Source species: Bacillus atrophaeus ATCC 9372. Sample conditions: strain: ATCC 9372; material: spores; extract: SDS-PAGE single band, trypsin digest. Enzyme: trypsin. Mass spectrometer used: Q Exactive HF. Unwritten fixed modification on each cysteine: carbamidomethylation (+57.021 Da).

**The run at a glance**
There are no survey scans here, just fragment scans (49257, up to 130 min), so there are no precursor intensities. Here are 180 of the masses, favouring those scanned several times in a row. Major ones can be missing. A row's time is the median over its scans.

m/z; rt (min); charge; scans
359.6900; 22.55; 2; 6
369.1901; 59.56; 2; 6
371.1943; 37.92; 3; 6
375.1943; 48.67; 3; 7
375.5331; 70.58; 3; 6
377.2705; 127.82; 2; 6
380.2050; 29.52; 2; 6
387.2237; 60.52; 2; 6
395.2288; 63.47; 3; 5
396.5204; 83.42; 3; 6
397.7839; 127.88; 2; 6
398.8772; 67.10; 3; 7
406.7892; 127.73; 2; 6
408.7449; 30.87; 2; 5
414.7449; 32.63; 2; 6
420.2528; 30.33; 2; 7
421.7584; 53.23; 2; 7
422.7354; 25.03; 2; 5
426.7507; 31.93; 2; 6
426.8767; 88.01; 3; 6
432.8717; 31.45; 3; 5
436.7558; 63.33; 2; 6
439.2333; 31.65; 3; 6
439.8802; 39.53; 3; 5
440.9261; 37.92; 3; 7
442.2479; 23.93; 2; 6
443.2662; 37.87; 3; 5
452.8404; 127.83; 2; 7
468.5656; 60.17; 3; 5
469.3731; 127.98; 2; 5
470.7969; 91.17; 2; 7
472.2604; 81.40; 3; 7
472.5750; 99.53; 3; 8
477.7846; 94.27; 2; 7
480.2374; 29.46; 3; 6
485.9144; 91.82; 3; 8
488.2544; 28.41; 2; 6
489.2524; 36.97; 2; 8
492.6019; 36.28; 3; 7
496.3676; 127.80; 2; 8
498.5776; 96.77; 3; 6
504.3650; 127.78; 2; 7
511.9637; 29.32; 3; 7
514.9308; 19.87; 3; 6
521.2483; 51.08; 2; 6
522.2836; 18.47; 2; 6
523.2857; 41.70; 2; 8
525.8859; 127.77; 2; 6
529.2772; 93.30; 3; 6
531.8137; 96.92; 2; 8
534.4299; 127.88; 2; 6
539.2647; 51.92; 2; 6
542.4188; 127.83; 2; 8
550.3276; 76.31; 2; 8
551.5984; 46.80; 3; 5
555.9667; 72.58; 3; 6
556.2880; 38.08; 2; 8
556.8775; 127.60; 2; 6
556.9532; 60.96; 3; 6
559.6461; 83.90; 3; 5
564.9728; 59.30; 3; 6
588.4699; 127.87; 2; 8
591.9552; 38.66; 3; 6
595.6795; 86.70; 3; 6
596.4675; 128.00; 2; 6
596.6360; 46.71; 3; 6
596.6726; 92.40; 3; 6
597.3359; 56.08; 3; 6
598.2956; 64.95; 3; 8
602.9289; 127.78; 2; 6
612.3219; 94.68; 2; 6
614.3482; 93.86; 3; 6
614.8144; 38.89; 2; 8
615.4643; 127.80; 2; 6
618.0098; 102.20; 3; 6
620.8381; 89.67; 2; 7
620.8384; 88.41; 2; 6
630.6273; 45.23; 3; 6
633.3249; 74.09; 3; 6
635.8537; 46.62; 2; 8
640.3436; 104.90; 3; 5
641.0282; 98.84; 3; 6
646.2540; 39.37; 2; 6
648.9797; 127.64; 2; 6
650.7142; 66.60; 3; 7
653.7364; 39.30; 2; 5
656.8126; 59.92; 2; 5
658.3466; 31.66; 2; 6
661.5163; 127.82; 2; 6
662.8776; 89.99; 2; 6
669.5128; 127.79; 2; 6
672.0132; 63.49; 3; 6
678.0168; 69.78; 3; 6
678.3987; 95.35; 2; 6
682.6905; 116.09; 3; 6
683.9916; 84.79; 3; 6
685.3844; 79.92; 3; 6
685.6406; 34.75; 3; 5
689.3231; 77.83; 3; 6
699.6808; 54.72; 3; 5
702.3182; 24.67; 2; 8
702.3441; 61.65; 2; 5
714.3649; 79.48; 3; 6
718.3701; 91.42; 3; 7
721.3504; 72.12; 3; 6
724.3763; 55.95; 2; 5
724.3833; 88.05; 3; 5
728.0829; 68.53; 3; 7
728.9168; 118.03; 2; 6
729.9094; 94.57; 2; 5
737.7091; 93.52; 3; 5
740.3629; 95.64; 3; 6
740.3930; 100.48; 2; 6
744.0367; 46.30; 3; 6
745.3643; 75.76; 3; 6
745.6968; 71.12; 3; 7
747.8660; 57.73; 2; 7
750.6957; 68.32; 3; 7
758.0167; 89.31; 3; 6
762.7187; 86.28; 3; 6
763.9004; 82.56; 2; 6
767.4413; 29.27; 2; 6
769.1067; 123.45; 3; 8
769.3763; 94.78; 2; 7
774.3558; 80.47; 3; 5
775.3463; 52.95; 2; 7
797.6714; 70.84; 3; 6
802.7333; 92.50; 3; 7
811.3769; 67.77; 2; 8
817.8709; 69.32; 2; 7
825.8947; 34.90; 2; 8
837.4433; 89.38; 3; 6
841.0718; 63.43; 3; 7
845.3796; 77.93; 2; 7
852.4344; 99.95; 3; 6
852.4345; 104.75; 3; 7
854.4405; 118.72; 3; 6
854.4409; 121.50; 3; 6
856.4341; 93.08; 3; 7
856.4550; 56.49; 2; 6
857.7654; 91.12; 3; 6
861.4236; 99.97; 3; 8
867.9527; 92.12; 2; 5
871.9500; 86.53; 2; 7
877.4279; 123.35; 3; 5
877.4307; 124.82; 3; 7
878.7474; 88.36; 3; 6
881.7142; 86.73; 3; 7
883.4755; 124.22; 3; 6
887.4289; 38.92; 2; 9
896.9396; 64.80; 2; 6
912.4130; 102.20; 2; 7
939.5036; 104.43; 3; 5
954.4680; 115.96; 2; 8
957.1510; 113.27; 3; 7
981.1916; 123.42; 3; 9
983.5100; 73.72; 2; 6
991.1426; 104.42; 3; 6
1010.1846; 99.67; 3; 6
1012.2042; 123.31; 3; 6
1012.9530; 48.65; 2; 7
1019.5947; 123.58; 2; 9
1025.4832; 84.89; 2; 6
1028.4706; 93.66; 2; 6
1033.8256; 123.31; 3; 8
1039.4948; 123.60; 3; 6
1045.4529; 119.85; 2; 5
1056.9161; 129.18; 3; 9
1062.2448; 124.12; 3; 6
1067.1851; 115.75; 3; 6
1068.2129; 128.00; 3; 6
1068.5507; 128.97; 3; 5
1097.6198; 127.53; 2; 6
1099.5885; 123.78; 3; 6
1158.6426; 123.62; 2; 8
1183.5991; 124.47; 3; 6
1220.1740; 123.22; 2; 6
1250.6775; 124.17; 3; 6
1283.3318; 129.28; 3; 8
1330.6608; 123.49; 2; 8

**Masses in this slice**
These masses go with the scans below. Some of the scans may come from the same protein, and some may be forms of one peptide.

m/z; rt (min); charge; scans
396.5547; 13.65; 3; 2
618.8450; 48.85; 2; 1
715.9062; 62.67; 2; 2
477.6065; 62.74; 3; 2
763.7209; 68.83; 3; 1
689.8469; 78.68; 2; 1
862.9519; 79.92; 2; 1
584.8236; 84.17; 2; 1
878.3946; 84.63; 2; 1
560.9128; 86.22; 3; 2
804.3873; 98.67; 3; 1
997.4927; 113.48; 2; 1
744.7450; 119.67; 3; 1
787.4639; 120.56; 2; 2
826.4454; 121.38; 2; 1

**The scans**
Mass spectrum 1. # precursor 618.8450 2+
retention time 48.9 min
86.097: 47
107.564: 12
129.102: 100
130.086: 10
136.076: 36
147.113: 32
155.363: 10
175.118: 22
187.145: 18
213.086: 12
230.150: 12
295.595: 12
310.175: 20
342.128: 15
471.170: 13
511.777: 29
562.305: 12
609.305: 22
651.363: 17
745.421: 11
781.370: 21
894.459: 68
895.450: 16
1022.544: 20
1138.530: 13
Ranking: {"LTKLQDDIYK": "99%"}
From: Acetyl-coenzyme A carboxylase carboxyl transferase subunit alpha (accA, A0ABM5LZV7)
Peak labels: {"y1": 147.113, "y2": 310.175, "y6": 781.370, "y7": 894.459, "y8": 1022.544, "y8++": 511.777, "y9++": 562.305, "y1-H2O": 129.102, "y1-NH3": 130.086, "a2": 187.145, "int TK": 230.150, "immonium L/I": 86.097, "immonium Y": 136.076}

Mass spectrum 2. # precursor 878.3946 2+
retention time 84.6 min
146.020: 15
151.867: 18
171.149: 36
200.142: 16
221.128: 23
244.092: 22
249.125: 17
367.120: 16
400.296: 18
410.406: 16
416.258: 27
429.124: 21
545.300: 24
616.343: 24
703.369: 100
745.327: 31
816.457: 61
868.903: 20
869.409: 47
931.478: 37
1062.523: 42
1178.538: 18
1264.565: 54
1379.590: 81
Ranking: {"FTQDSDMDLSAEIQR": "99%"}
From: Acetyl-coenzyme A carboxylase carboxyl transferase subunit alpha (accA, A0ABM5LZV7)
Peak labels: {"y3": 416.258, "y4": 545.300, "y5": 616.343, "y6": 703.369, "y7": 816.457, "y8": 931.478, "y9": 1062.523, "y11": 1264.565, "y12": 1379.590, "b2": 249.125, "y13-H2O++": 745.327, "a2": 221.128, "int QD": 244.092}

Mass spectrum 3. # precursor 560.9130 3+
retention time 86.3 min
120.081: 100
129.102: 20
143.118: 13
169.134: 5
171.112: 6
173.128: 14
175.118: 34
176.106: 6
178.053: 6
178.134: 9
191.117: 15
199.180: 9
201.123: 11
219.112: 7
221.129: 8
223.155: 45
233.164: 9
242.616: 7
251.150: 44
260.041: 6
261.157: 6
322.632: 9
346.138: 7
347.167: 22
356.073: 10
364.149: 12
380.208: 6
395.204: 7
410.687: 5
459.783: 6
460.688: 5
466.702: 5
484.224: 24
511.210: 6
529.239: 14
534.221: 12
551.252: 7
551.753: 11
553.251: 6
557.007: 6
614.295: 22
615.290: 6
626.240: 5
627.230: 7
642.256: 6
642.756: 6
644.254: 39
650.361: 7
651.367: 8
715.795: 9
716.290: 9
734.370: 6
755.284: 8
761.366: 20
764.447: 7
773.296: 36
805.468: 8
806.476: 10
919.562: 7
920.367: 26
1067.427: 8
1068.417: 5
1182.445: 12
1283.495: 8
Ranking: {"HLFTDFFECHGDR": "99%"}
From: Acetyl-coenzyme A carboxylase carboxyl transferase subunit alpha (accA, A0ABM5LZV7)
Peak labels: {"y1": 175.118, "y3": 347.167, "y4": 484.224, "y4++": 242.616, "y5": 644.254, "y5++": 322.632, "y6": 773.296, "y7": 920.367, "y7++": 460.688, "y8": 1067.427, "y8++": 534.221, "y9": 1182.445, "y10": 1283.495, "y10++": 642.256, "y11++": 715.795, "b2": 251.150, "b5": 614.295, "b6": 761.366, "y5-H2O": 626.240, "y5-NH3": 627.230, "y6-H2O": 755.284, "b3-H2O": 380.208, "a2": 223.155, "int LF-CO": 233.164, "int LF": 261.157, "int FTD-H2O": 346.138, "int FTD": 364.149, "immonium F": 120.081, "y10++ iso1": 642.756, "y11++ iso1": 716.290}

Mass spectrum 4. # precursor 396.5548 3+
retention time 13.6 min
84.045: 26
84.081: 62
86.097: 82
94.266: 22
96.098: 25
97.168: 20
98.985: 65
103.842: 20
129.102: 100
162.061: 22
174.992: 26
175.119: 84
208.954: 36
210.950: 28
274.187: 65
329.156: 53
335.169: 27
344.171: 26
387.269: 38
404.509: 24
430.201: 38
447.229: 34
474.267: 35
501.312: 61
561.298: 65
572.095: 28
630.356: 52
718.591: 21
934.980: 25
Ranking: {"GRDTKENLVR": "99%"}
From: Acetyl-coenzyme A carboxylase carboxyl transferase subunit alpha (accA, A0ABM5LZV7)
Peak labels: {"y1": 175.119, "y2": 274.187, "y3": 387.269, "y4": 501.312, "y5": 630.356, "b3": 329.156, "b4": 430.201, "b6++": 344.171, "b6-H2O++": 335.169, "immonium E-H2O": 84.045, "immonium K-NH3": 84.081, "immonium L/I": 86.097}

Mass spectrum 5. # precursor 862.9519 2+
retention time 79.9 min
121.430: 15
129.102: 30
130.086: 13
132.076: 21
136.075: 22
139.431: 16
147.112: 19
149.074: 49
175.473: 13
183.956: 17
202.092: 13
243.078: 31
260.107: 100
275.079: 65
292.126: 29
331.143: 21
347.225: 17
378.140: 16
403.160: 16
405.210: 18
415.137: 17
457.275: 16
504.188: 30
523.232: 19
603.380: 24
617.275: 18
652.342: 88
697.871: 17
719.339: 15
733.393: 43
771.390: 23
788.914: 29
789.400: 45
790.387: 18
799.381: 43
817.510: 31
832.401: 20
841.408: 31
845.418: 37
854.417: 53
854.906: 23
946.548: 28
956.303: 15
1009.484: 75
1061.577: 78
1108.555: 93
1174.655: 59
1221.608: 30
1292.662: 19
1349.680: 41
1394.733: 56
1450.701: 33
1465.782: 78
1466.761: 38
Ranking: {"MQAGYIDETLKQSLK": "99%"}
From: Acetyl-coenzyme A carboxylase carboxyl transferase subunit alpha (accA, A0ABM5LZV7)
Peak labels: {"y1": 147.112, "y3": 347.225, "y5": 603.380, "y7": 817.510, "y8": 946.548, "y9": 1061.577, "y10": 1174.655, "y12": 1394.733, "y12++": 697.871, "y13": 1465.782, "y13++": 733.393, "b2": 260.107, "b3": 331.143, "y1-H2O": 129.102, "y1-NH3": 130.086, "y4-H2O": 457.275, "y14-NH3++": 788.914, "b2-NH3": 243.078, "p-NH3++": 854.417, "int AGY": 292.126, "int AGYI": 405.210, "immonium Y": 136.075}
Probable second peptide in the scan: NCTGAIVGYHPFGGFK/2 at m/z 862.91, with b2 275.079, y6 652.342, y7 789.400, y9 1009.484, y10 1108.555, y12 1292.662

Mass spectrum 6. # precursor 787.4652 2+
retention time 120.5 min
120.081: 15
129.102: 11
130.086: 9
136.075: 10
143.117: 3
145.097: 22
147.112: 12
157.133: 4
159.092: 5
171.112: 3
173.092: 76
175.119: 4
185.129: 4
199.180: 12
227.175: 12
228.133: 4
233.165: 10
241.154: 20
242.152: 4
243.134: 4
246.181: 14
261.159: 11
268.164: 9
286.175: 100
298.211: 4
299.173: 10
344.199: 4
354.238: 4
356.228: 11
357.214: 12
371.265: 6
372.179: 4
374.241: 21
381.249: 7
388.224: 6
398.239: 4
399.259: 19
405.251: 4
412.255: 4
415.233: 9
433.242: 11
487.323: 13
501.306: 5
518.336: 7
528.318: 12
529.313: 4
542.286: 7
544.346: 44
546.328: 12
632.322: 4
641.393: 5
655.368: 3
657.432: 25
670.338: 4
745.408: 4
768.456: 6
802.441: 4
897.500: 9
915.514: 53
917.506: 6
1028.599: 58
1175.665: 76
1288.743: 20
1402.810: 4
Ranking: {"TALLFLEELGLQVK": "99%"}
From: L,D-carboxypeptidase (BATR1942_04170, A0ABM5LV58)
Peak labels: {"y1": 147.112, "y2": 246.181, "y3": 374.241, "y4": 487.323, "y5": 544.346, "y6": 657.432, "y8": 915.514, "y9": 1028.599, "y10": 1175.665, "y11": 1288.743, "b2": 173.092, "b3": 286.175, "b4": 399.259, "b5": 546.328, "y1-H2O": 129.102, "y1-NH3": 130.086, "y3-H2O": 356.228, "y3-NH3": 357.214, "y7-H2O": 768.456, "y8-H2O": 897.500, "b3-H2O": 268.164, "b4-H2O": 381.249, "b5-H2O": 528.318, "a2": 145.097, "a4": 371.265, "a5": 518.336, "int LG-CO": 143.117, "int AL-CO": 157.133, "int LG": 171.112, "int AL": 185.129, "int LL-CO": 199.180, "int LL": 227.175, "int QV": 228.133, "int LF-CO": 233.165, "int LE": 243.134, "int LF": 261.159, "int ALL": 298.211, "int GLQ": 299.173, "int LEE": 372.179, "int GLQV": 398.239, "int LGLQ": 412.255, "immonium F": 120.081}

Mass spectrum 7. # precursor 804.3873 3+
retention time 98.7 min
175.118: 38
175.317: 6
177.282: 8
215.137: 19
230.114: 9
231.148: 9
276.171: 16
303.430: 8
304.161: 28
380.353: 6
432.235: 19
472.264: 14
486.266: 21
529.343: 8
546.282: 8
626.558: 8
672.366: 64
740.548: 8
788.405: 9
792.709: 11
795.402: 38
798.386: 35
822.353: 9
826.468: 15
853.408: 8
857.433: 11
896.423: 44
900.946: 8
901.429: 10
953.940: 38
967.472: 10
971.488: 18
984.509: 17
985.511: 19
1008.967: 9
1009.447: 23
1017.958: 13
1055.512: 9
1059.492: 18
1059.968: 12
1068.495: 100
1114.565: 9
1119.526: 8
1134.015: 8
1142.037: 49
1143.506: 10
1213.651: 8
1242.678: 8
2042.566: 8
Ranking: {"KFTQDSDMDLSAEIQRLEER": "99%"}
From: Acetyl-coenzyme A carboxylase carboxyl transferase subunit alpha (accA, A0ABM5LZV7)
Peak labels: {"y1": 175.118, "y2": 304.161, "y4": 546.282, "y7++": 472.264, "y11++": 672.366, "y13++": 795.402, "y15++": 896.423, "y16++": 953.940, "y17++": 1017.958, "y18++": 1068.495, "y19++": 1142.037, "b2": 276.171, "b7": 822.353, "y17-H2O++": 1008.967, "y17-NH3++": 1009.447, "y18-H2O++": 1059.492, "y18-NH3++": 1059.968, "p-H2O+++": 798.386, "int TQ": 230.114}

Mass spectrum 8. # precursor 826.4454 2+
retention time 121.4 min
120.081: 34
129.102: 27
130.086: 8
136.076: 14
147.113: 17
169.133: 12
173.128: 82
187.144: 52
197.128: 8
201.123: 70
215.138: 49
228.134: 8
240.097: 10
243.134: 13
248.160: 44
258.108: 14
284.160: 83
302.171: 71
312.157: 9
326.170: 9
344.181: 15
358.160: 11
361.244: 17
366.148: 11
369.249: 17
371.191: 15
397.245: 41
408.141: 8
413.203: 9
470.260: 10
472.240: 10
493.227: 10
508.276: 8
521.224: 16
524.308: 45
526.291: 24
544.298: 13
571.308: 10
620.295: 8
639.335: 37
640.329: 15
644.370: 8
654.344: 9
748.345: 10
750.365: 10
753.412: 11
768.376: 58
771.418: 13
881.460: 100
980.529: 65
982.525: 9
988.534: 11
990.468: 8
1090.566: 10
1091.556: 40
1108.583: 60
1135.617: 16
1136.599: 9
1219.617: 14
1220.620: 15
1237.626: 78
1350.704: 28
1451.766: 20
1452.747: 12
Ranking: {"SLTLEQVIEDYITK": "99%"}
From: L,D-carboxypeptidase (BATR1942_04170, A0ABM5LV58)
Peak labels: {"y1": 147.113, "y2": 248.160, "y3": 361.244, "y4": 524.308, "y5": 639.335, "y6": 768.376, "y7": 881.460, "y8": 980.529, "y9": 1108.583, "y10": 1237.626, "y11": 1350.704, "y12": 1451.766, "b2": 201.123, "b3": 302.171, "b5": 544.298, "b7": 771.418, "y1-H2O": 129.102, "y1-NH3": 130.086, "y6-H2O": 750.365, "y9-NH3": 1091.556, "y10-H2O": 1219.617, "b3-H2O": 284.160, "b4-H2O": 397.245, "b5-H2O": 526.291, "b6-H2O": 654.344, "b7-H2O": 753.412, "a2": 173.128, "int LT-CO": 187.144, "int LT-H2O": 197.128, "int LT": 215.138, "int QV": 228.134, "int EQ-H2O": 240.097, "int LE": 243.134, "int EQ": 258.108, "int TLE-H2O": 326.170, "int TLE": 344.181, "int IED": 358.160, "int LEQ": 371.191, "int EDY": 408.141, "int LEQV": 470.260, "int TLEQ": 472.240, "int DYIT": 493.227, "int IEDY": 521.224, "immonium Y": 136.076, "y10-H2O iso1": 1220.620}

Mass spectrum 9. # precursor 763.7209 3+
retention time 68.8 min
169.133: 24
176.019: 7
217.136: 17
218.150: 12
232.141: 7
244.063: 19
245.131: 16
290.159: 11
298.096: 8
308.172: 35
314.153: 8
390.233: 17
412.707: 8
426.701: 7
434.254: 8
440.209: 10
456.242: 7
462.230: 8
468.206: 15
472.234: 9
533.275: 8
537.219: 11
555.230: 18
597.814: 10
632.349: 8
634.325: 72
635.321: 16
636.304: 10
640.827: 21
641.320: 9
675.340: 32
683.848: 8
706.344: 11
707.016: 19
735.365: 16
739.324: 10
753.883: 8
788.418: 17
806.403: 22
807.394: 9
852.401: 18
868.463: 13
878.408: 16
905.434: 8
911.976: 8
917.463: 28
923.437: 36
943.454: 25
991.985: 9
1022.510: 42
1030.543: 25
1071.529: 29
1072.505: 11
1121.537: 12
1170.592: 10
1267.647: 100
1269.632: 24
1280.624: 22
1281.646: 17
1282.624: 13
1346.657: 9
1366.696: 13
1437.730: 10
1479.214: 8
Ranking: {"IGHCSPSIAVPVGAHAVMDTAAK": "99%"}
From: L,D-carboxypeptidase (BATR1942_04170, A0ABM5LV58)
Peak labels: {"y2": 218.150, "y4": 390.233, "y6": 636.304, "y7": 735.365, "y8": 806.403, "y9": 943.454, "y9++": 472.234, "y11": 1071.529, "y12": 1170.592, "y13": 1267.647, "y13++": 634.325, "y14": 1366.696, "y14++": 683.848, "y15": 1437.730, "y21+++": 707.016, "b3": 308.172, "b4": 468.206, "b5": 555.230, "b7": 739.324, "b8": 852.401, "b8++": 426.701, "b9": 923.437, "b9++": 462.230, "b10": 1022.510, "y14-NH3++": 675.340, "b3-H2O": 290.159, "b5-H2O": 537.219, "b9-H2O": 905.434, "b20-H2O++": 991.985, "a4": 440.209, "int HC": 298.096}

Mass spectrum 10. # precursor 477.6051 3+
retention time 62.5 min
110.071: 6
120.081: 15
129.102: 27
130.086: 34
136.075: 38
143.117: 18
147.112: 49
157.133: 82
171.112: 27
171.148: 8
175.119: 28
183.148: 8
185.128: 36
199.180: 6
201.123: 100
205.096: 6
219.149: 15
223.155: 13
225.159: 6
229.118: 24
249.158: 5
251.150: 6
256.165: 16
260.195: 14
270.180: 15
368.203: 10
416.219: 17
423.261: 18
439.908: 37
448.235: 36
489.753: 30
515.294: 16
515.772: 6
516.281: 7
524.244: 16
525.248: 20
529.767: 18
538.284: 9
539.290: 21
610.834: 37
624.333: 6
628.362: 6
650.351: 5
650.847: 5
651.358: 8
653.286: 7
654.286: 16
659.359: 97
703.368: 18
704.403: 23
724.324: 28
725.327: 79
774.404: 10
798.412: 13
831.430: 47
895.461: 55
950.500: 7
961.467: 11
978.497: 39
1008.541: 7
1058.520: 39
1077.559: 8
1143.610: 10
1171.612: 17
Ranking: {"LPNRPTTLDYIK": "99%"}
From: Acetyl-coenzyme A carboxylase carboxyl transferase subunit alpha (accA, A0ABM5LZV7)
Peak labels: {"y1": 147.112, "y2": 260.195, "y3": 423.261, "y4": 538.284, "y10++": 610.834, "y11++": 659.359, "y11+++": 439.908, "b9": 1008.541, "b10": 1171.612, "y1-H2O": 129.102, "y1-NH3": 130.086, "y6-NH3++": 368.203, "y11-H2O++": 650.351, "y11-NH3++": 650.847, "a2": 183.148, "a10": 1143.610, "immonium Y": 136.075}
Probable second peptide in the scan: AIAVVFGASTPKDR/3 at m/z 477.94, with y1 175.119, b2 185.128, b3 256.165, y4 515.294, y6 703.368, y7 774.404, y8 831.430, y9 978.497, y10 1077.559

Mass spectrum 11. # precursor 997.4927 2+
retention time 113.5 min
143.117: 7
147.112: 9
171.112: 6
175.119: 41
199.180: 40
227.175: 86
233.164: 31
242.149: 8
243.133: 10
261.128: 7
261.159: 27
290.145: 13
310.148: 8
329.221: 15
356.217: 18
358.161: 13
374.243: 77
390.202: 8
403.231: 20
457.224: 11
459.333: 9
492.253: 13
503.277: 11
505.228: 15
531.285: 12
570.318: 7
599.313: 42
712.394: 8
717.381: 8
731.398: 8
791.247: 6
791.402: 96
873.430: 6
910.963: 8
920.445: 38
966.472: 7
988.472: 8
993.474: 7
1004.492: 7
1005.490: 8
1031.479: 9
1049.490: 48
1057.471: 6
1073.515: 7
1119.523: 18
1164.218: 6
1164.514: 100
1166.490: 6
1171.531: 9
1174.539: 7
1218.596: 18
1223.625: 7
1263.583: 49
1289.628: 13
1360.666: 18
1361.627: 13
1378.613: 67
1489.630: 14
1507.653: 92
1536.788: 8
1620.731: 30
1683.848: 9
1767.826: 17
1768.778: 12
Ranking: {"LLFIEDVDEEPYQIDR": "99%"}
From: L,D-carboxypeptidase (BATR1942_04170, A0ABM5LV58)
Peak labels: {"y1": 175.119, "y2": 290.145, "y3": 403.231, "y4": 531.285, "y6": 791.402, "y7": 920.445, "y8": 1049.490, "y9": 1164.514, "y10": 1263.583, "y11": 1378.613, "y12": 1507.653, "y13": 1620.731, "b2": 227.175, "b3": 374.243, "b6": 731.398, "y8-H2O": 1031.479, "y12-H2O": 1489.630, "a2": 199.180, "int LF-CO": 233.164, "int QI": 242.149, "int IE": 243.133, "int LF": 261.159, "int IED": 358.161, "int FIE": 390.202, "int FIED": 505.228}

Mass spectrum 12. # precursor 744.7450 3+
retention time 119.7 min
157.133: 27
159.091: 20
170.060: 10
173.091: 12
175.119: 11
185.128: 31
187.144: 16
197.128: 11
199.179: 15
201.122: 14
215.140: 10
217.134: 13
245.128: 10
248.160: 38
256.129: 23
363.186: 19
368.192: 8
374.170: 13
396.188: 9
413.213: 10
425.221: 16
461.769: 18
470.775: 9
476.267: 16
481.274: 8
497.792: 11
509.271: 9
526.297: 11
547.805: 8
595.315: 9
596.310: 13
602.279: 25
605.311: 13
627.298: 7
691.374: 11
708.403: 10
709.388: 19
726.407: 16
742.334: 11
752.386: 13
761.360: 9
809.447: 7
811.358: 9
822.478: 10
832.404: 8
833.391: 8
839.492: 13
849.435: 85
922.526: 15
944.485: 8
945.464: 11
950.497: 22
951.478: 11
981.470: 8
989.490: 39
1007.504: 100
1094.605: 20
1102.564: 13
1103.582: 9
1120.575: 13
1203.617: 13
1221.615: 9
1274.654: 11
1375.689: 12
Ranking: {"LAGGNLSLLTATLGTPFEIDTK": "99%"}
From: L,D-carboxypeptidase (BATR1942_04170, A0ABM5LV58)
Peak labels: {"y2": 248.160, "y3": 363.186, "y4": 476.267, "y5": 605.311, "y6": 752.386, "y7": 849.435, "y7++": 425.221, "y8": 950.497, "y9": 1007.504, "y10": 1120.575, "y11": 1221.615, "b2": 185.128, "b5": 413.213, "b6": 526.297, "b8": 726.407, "b9": 839.492, "y3-H2O++": 173.091, "y7-NH3": 832.404, "y9-H2O": 989.490, "y10-H2O": 1102.564, "y10-NH3": 1103.582, "y11-H2O": 1203.617, "y12-H2O": 1274.654, "y13-H2O": 1375.689, "b5-NH3": 396.188, "b6-NH3": 509.271, "b7-H2O": 595.315, "b7-NH3": 596.310, "b8-H2O": 708.403, "b8-NH3": 709.388, "b9-NH3": 822.478, "b10-H2O": 922.526, "b12-H2O": 1094.605, "a2": 157.133, "int LT-CO": 187.144, "int LT-H2O": 197.128, "int LS": 201.122, "int LT": 215.140, "int PF-CO": 217.134, "int PF": 245.128, "int GTP": 256.129, "int PFE": 374.170, "int PFEID": 602.279}

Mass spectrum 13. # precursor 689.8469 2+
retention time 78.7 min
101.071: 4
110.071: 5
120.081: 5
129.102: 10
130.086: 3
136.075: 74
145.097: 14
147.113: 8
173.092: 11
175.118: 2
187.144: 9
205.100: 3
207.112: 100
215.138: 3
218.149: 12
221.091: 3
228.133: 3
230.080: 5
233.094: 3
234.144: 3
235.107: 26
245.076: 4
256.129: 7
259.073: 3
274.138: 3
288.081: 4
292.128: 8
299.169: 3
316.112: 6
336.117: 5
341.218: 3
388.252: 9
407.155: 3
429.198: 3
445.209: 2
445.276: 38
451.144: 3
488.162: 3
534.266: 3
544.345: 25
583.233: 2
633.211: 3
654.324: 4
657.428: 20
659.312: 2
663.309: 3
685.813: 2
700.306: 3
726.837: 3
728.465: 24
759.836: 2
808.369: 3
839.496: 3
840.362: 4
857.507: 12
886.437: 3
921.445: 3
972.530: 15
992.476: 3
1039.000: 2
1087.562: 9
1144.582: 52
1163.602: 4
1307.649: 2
Ranking: {"AYGDDEALVGGIAK": "99%"}
From: Acetyl-coenzyme A carboxylase carboxyl transferase subunit alpha (accA, A0ABM5LZV7)
Peak labels: {"y1": 147.113, "y2": 218.149, "y4": 388.252, "y5": 445.276, "y6": 544.345, "y7": 657.428, "y8": 728.465, "y9": 857.507, "y10": 972.530, "y11": 1087.562, "y12": 1144.582, "y13": 1307.649, "y13++": 654.324, "b2": 235.107, "b3": 292.128, "b4": 407.155, "y1-H2O": 129.102, "y1-NH3": 130.086, "y9-H2O": 839.496, "b6-H2O": 633.211, "a2": 207.112, "int YG": 221.091, "int GGI": 228.133, "int DE": 245.076, "int GDD": 288.081, "int GGIA": 299.169, "int DEA": 316.112, "int YGD": 336.117, "int ALVG": 341.218, "int DEAL": 429.198, "int YGDD": 451.144, "immonium Y": 136.075}
Probable second peptide in the scan: TATIYM(+15.99)TFENSKEWNSK/3 at m/z 689.32, with b2 173.092, y2 234.144, b3 274.138, y4 534.266, y5 663.309, y8 992.476

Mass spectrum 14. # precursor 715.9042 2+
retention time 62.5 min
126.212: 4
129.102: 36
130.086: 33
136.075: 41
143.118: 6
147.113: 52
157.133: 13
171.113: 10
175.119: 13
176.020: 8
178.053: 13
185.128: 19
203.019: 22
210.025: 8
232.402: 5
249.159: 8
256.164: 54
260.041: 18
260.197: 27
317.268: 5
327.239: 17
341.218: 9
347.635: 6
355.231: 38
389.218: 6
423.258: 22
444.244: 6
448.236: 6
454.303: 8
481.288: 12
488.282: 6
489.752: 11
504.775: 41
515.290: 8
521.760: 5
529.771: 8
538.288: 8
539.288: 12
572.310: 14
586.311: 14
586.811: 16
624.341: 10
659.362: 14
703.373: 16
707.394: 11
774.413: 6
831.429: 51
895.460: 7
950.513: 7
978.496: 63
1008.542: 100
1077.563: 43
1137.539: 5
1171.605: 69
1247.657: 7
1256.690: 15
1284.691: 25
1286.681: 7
The same neutral mass as scan 10, in a different charge state and at about the same time. The peaks in common include that scan's b9, b10, y1, y2, y3, y4 and y11++.
Ranking: {"LPNRPTTLDYIK": "99%"}
From: Acetyl-coenzyme A carboxylase carboxyl transferase subunit alpha (accA, A0ABM5LZV7)
Peak labels: {"y1": 147.113, "y2": 260.197, "y3": 423.258, "y4": 538.288, "y8": 950.513, "y11++": 659.362, "b4": 481.288, "b9": 1008.542, "b9++": 504.775, "b10": 1171.605, "b10++": 586.311, "b11": 1284.691, "y1-H2O": 129.102, "y1-NH3": 130.086, "a11": 1256.690, "p-NH3++": 707.394, "immonium Y": 136.075, "b10++ iso1": 586.811}
Probable second peptide in the scan: AIAVVFGASTPKDR/2 at m/z 716.40, with y1 175.119, b2 185.128, b3 256.164, b4 355.231, b5 454.303, y4 515.290, y6 703.373, y7 774.413, y8 831.429, y9 978.496, y10 1077.563

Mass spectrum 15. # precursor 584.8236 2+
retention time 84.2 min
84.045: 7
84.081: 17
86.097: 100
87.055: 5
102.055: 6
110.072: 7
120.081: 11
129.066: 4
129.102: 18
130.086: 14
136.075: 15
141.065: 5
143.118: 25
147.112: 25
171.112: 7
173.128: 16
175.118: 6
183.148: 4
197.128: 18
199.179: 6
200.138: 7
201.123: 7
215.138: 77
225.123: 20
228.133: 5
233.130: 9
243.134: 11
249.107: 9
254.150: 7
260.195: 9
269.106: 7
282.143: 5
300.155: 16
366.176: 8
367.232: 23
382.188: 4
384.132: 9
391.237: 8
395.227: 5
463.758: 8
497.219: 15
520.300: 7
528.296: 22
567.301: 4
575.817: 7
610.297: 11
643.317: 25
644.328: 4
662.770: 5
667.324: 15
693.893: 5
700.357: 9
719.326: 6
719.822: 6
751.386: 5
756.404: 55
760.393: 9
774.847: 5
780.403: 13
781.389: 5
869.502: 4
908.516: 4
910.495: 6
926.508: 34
Ranking: {"ELGIIDHMIK": "99%"}
From: Acetyl-coenzyme A carboxylase carboxyl transferase subunit alpha (accA, A0ABM5LZV7)
Peak labels: {"y1": 147.112, "y2": 260.195, "y3": 391.237, "y4": 528.296, "y5": 643.317, "y6": 756.404, "y8": 926.508, "y8++": 463.758, "y9++": 520.300, "b2": 243.134, "b3": 300.155, "y1-H2O": 129.102, "y1-NH3": 130.086, "b2-H2O": 225.123, "b3-H2O": 282.143, "b4-H2O": 395.227, "b7-H2O": 760.393, "a1": 102.055, "a2": 215.138, "p-H2O++": 575.817, "int LG-CO": 143.118, "int LG": 171.112, "int HM": 269.106, "int IDH": 366.176, "int HMI": 382.188, "int DHM": 384.132, "int IDHM": 497.219, "immonium E-H2O": 84.045, "immonium K-NH3": 84.081, "immonium L/I": 86.097, "immonium H": 110.072}

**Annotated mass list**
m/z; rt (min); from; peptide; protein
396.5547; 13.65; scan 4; GRDTKENLVR; accA
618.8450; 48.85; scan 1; LTKLQDDIYK; accA
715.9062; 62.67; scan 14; LPNRPTTLDYIK; accA
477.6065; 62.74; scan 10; LPNRPTTLDYIK; accA
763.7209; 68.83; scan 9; IGHCSPSIAVPVGAHAVMDTAAK; L,D-carboxypeptidase (A0ABM5LV58)
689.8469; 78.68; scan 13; AYGDDEALVGGIAK; accA
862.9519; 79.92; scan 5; MQAGYIDETLKQSLK; accA
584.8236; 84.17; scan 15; ELGIIDHMIK; accA
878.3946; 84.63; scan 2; FTQDSDMDLSAEIQR; accA
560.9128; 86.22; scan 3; HLFTDFFECHGDR; accA
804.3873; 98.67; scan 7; KFTQDSDMDLSAEIQRLEER; accA
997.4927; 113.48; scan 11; LLFIEDVDEEPYQIDR; L,D-carboxypeptidase (A0ABM5LV58)
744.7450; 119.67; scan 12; LAGGNLSLLTATLGTPFEIDTK; L,D-carboxypeptidase (A0ABM5LV58)
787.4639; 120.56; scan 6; TALLFLEELGLQVK; L,D-carboxypeptidase (A0ABM5LV58)
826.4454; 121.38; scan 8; SLTLEQVIEDYITK; L,D-carboxypeptidase (A0ABM5LV58)

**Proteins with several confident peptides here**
- Scans 1, 2, 3, 4, 5, 7, 10, 13, 14 and 15: 9 peptides of Acetyl-coenzyme A carboxylase carboxyl transferase subunit alpha (accA, A0ABM5LZV7). These scans cover residues 23-52, 65-103, 117-126, 256-265 and 277-291 of its 325 residues.
- Scans 6, 8, 9, 11 and 12: 5 peptides of L,D-carboxypeptidase (BATR1942_04170, A0ABM5LV58). These scans cover residues 30-43, 180-201, 204-219, 252-265 and 276-298 of its 313 residues.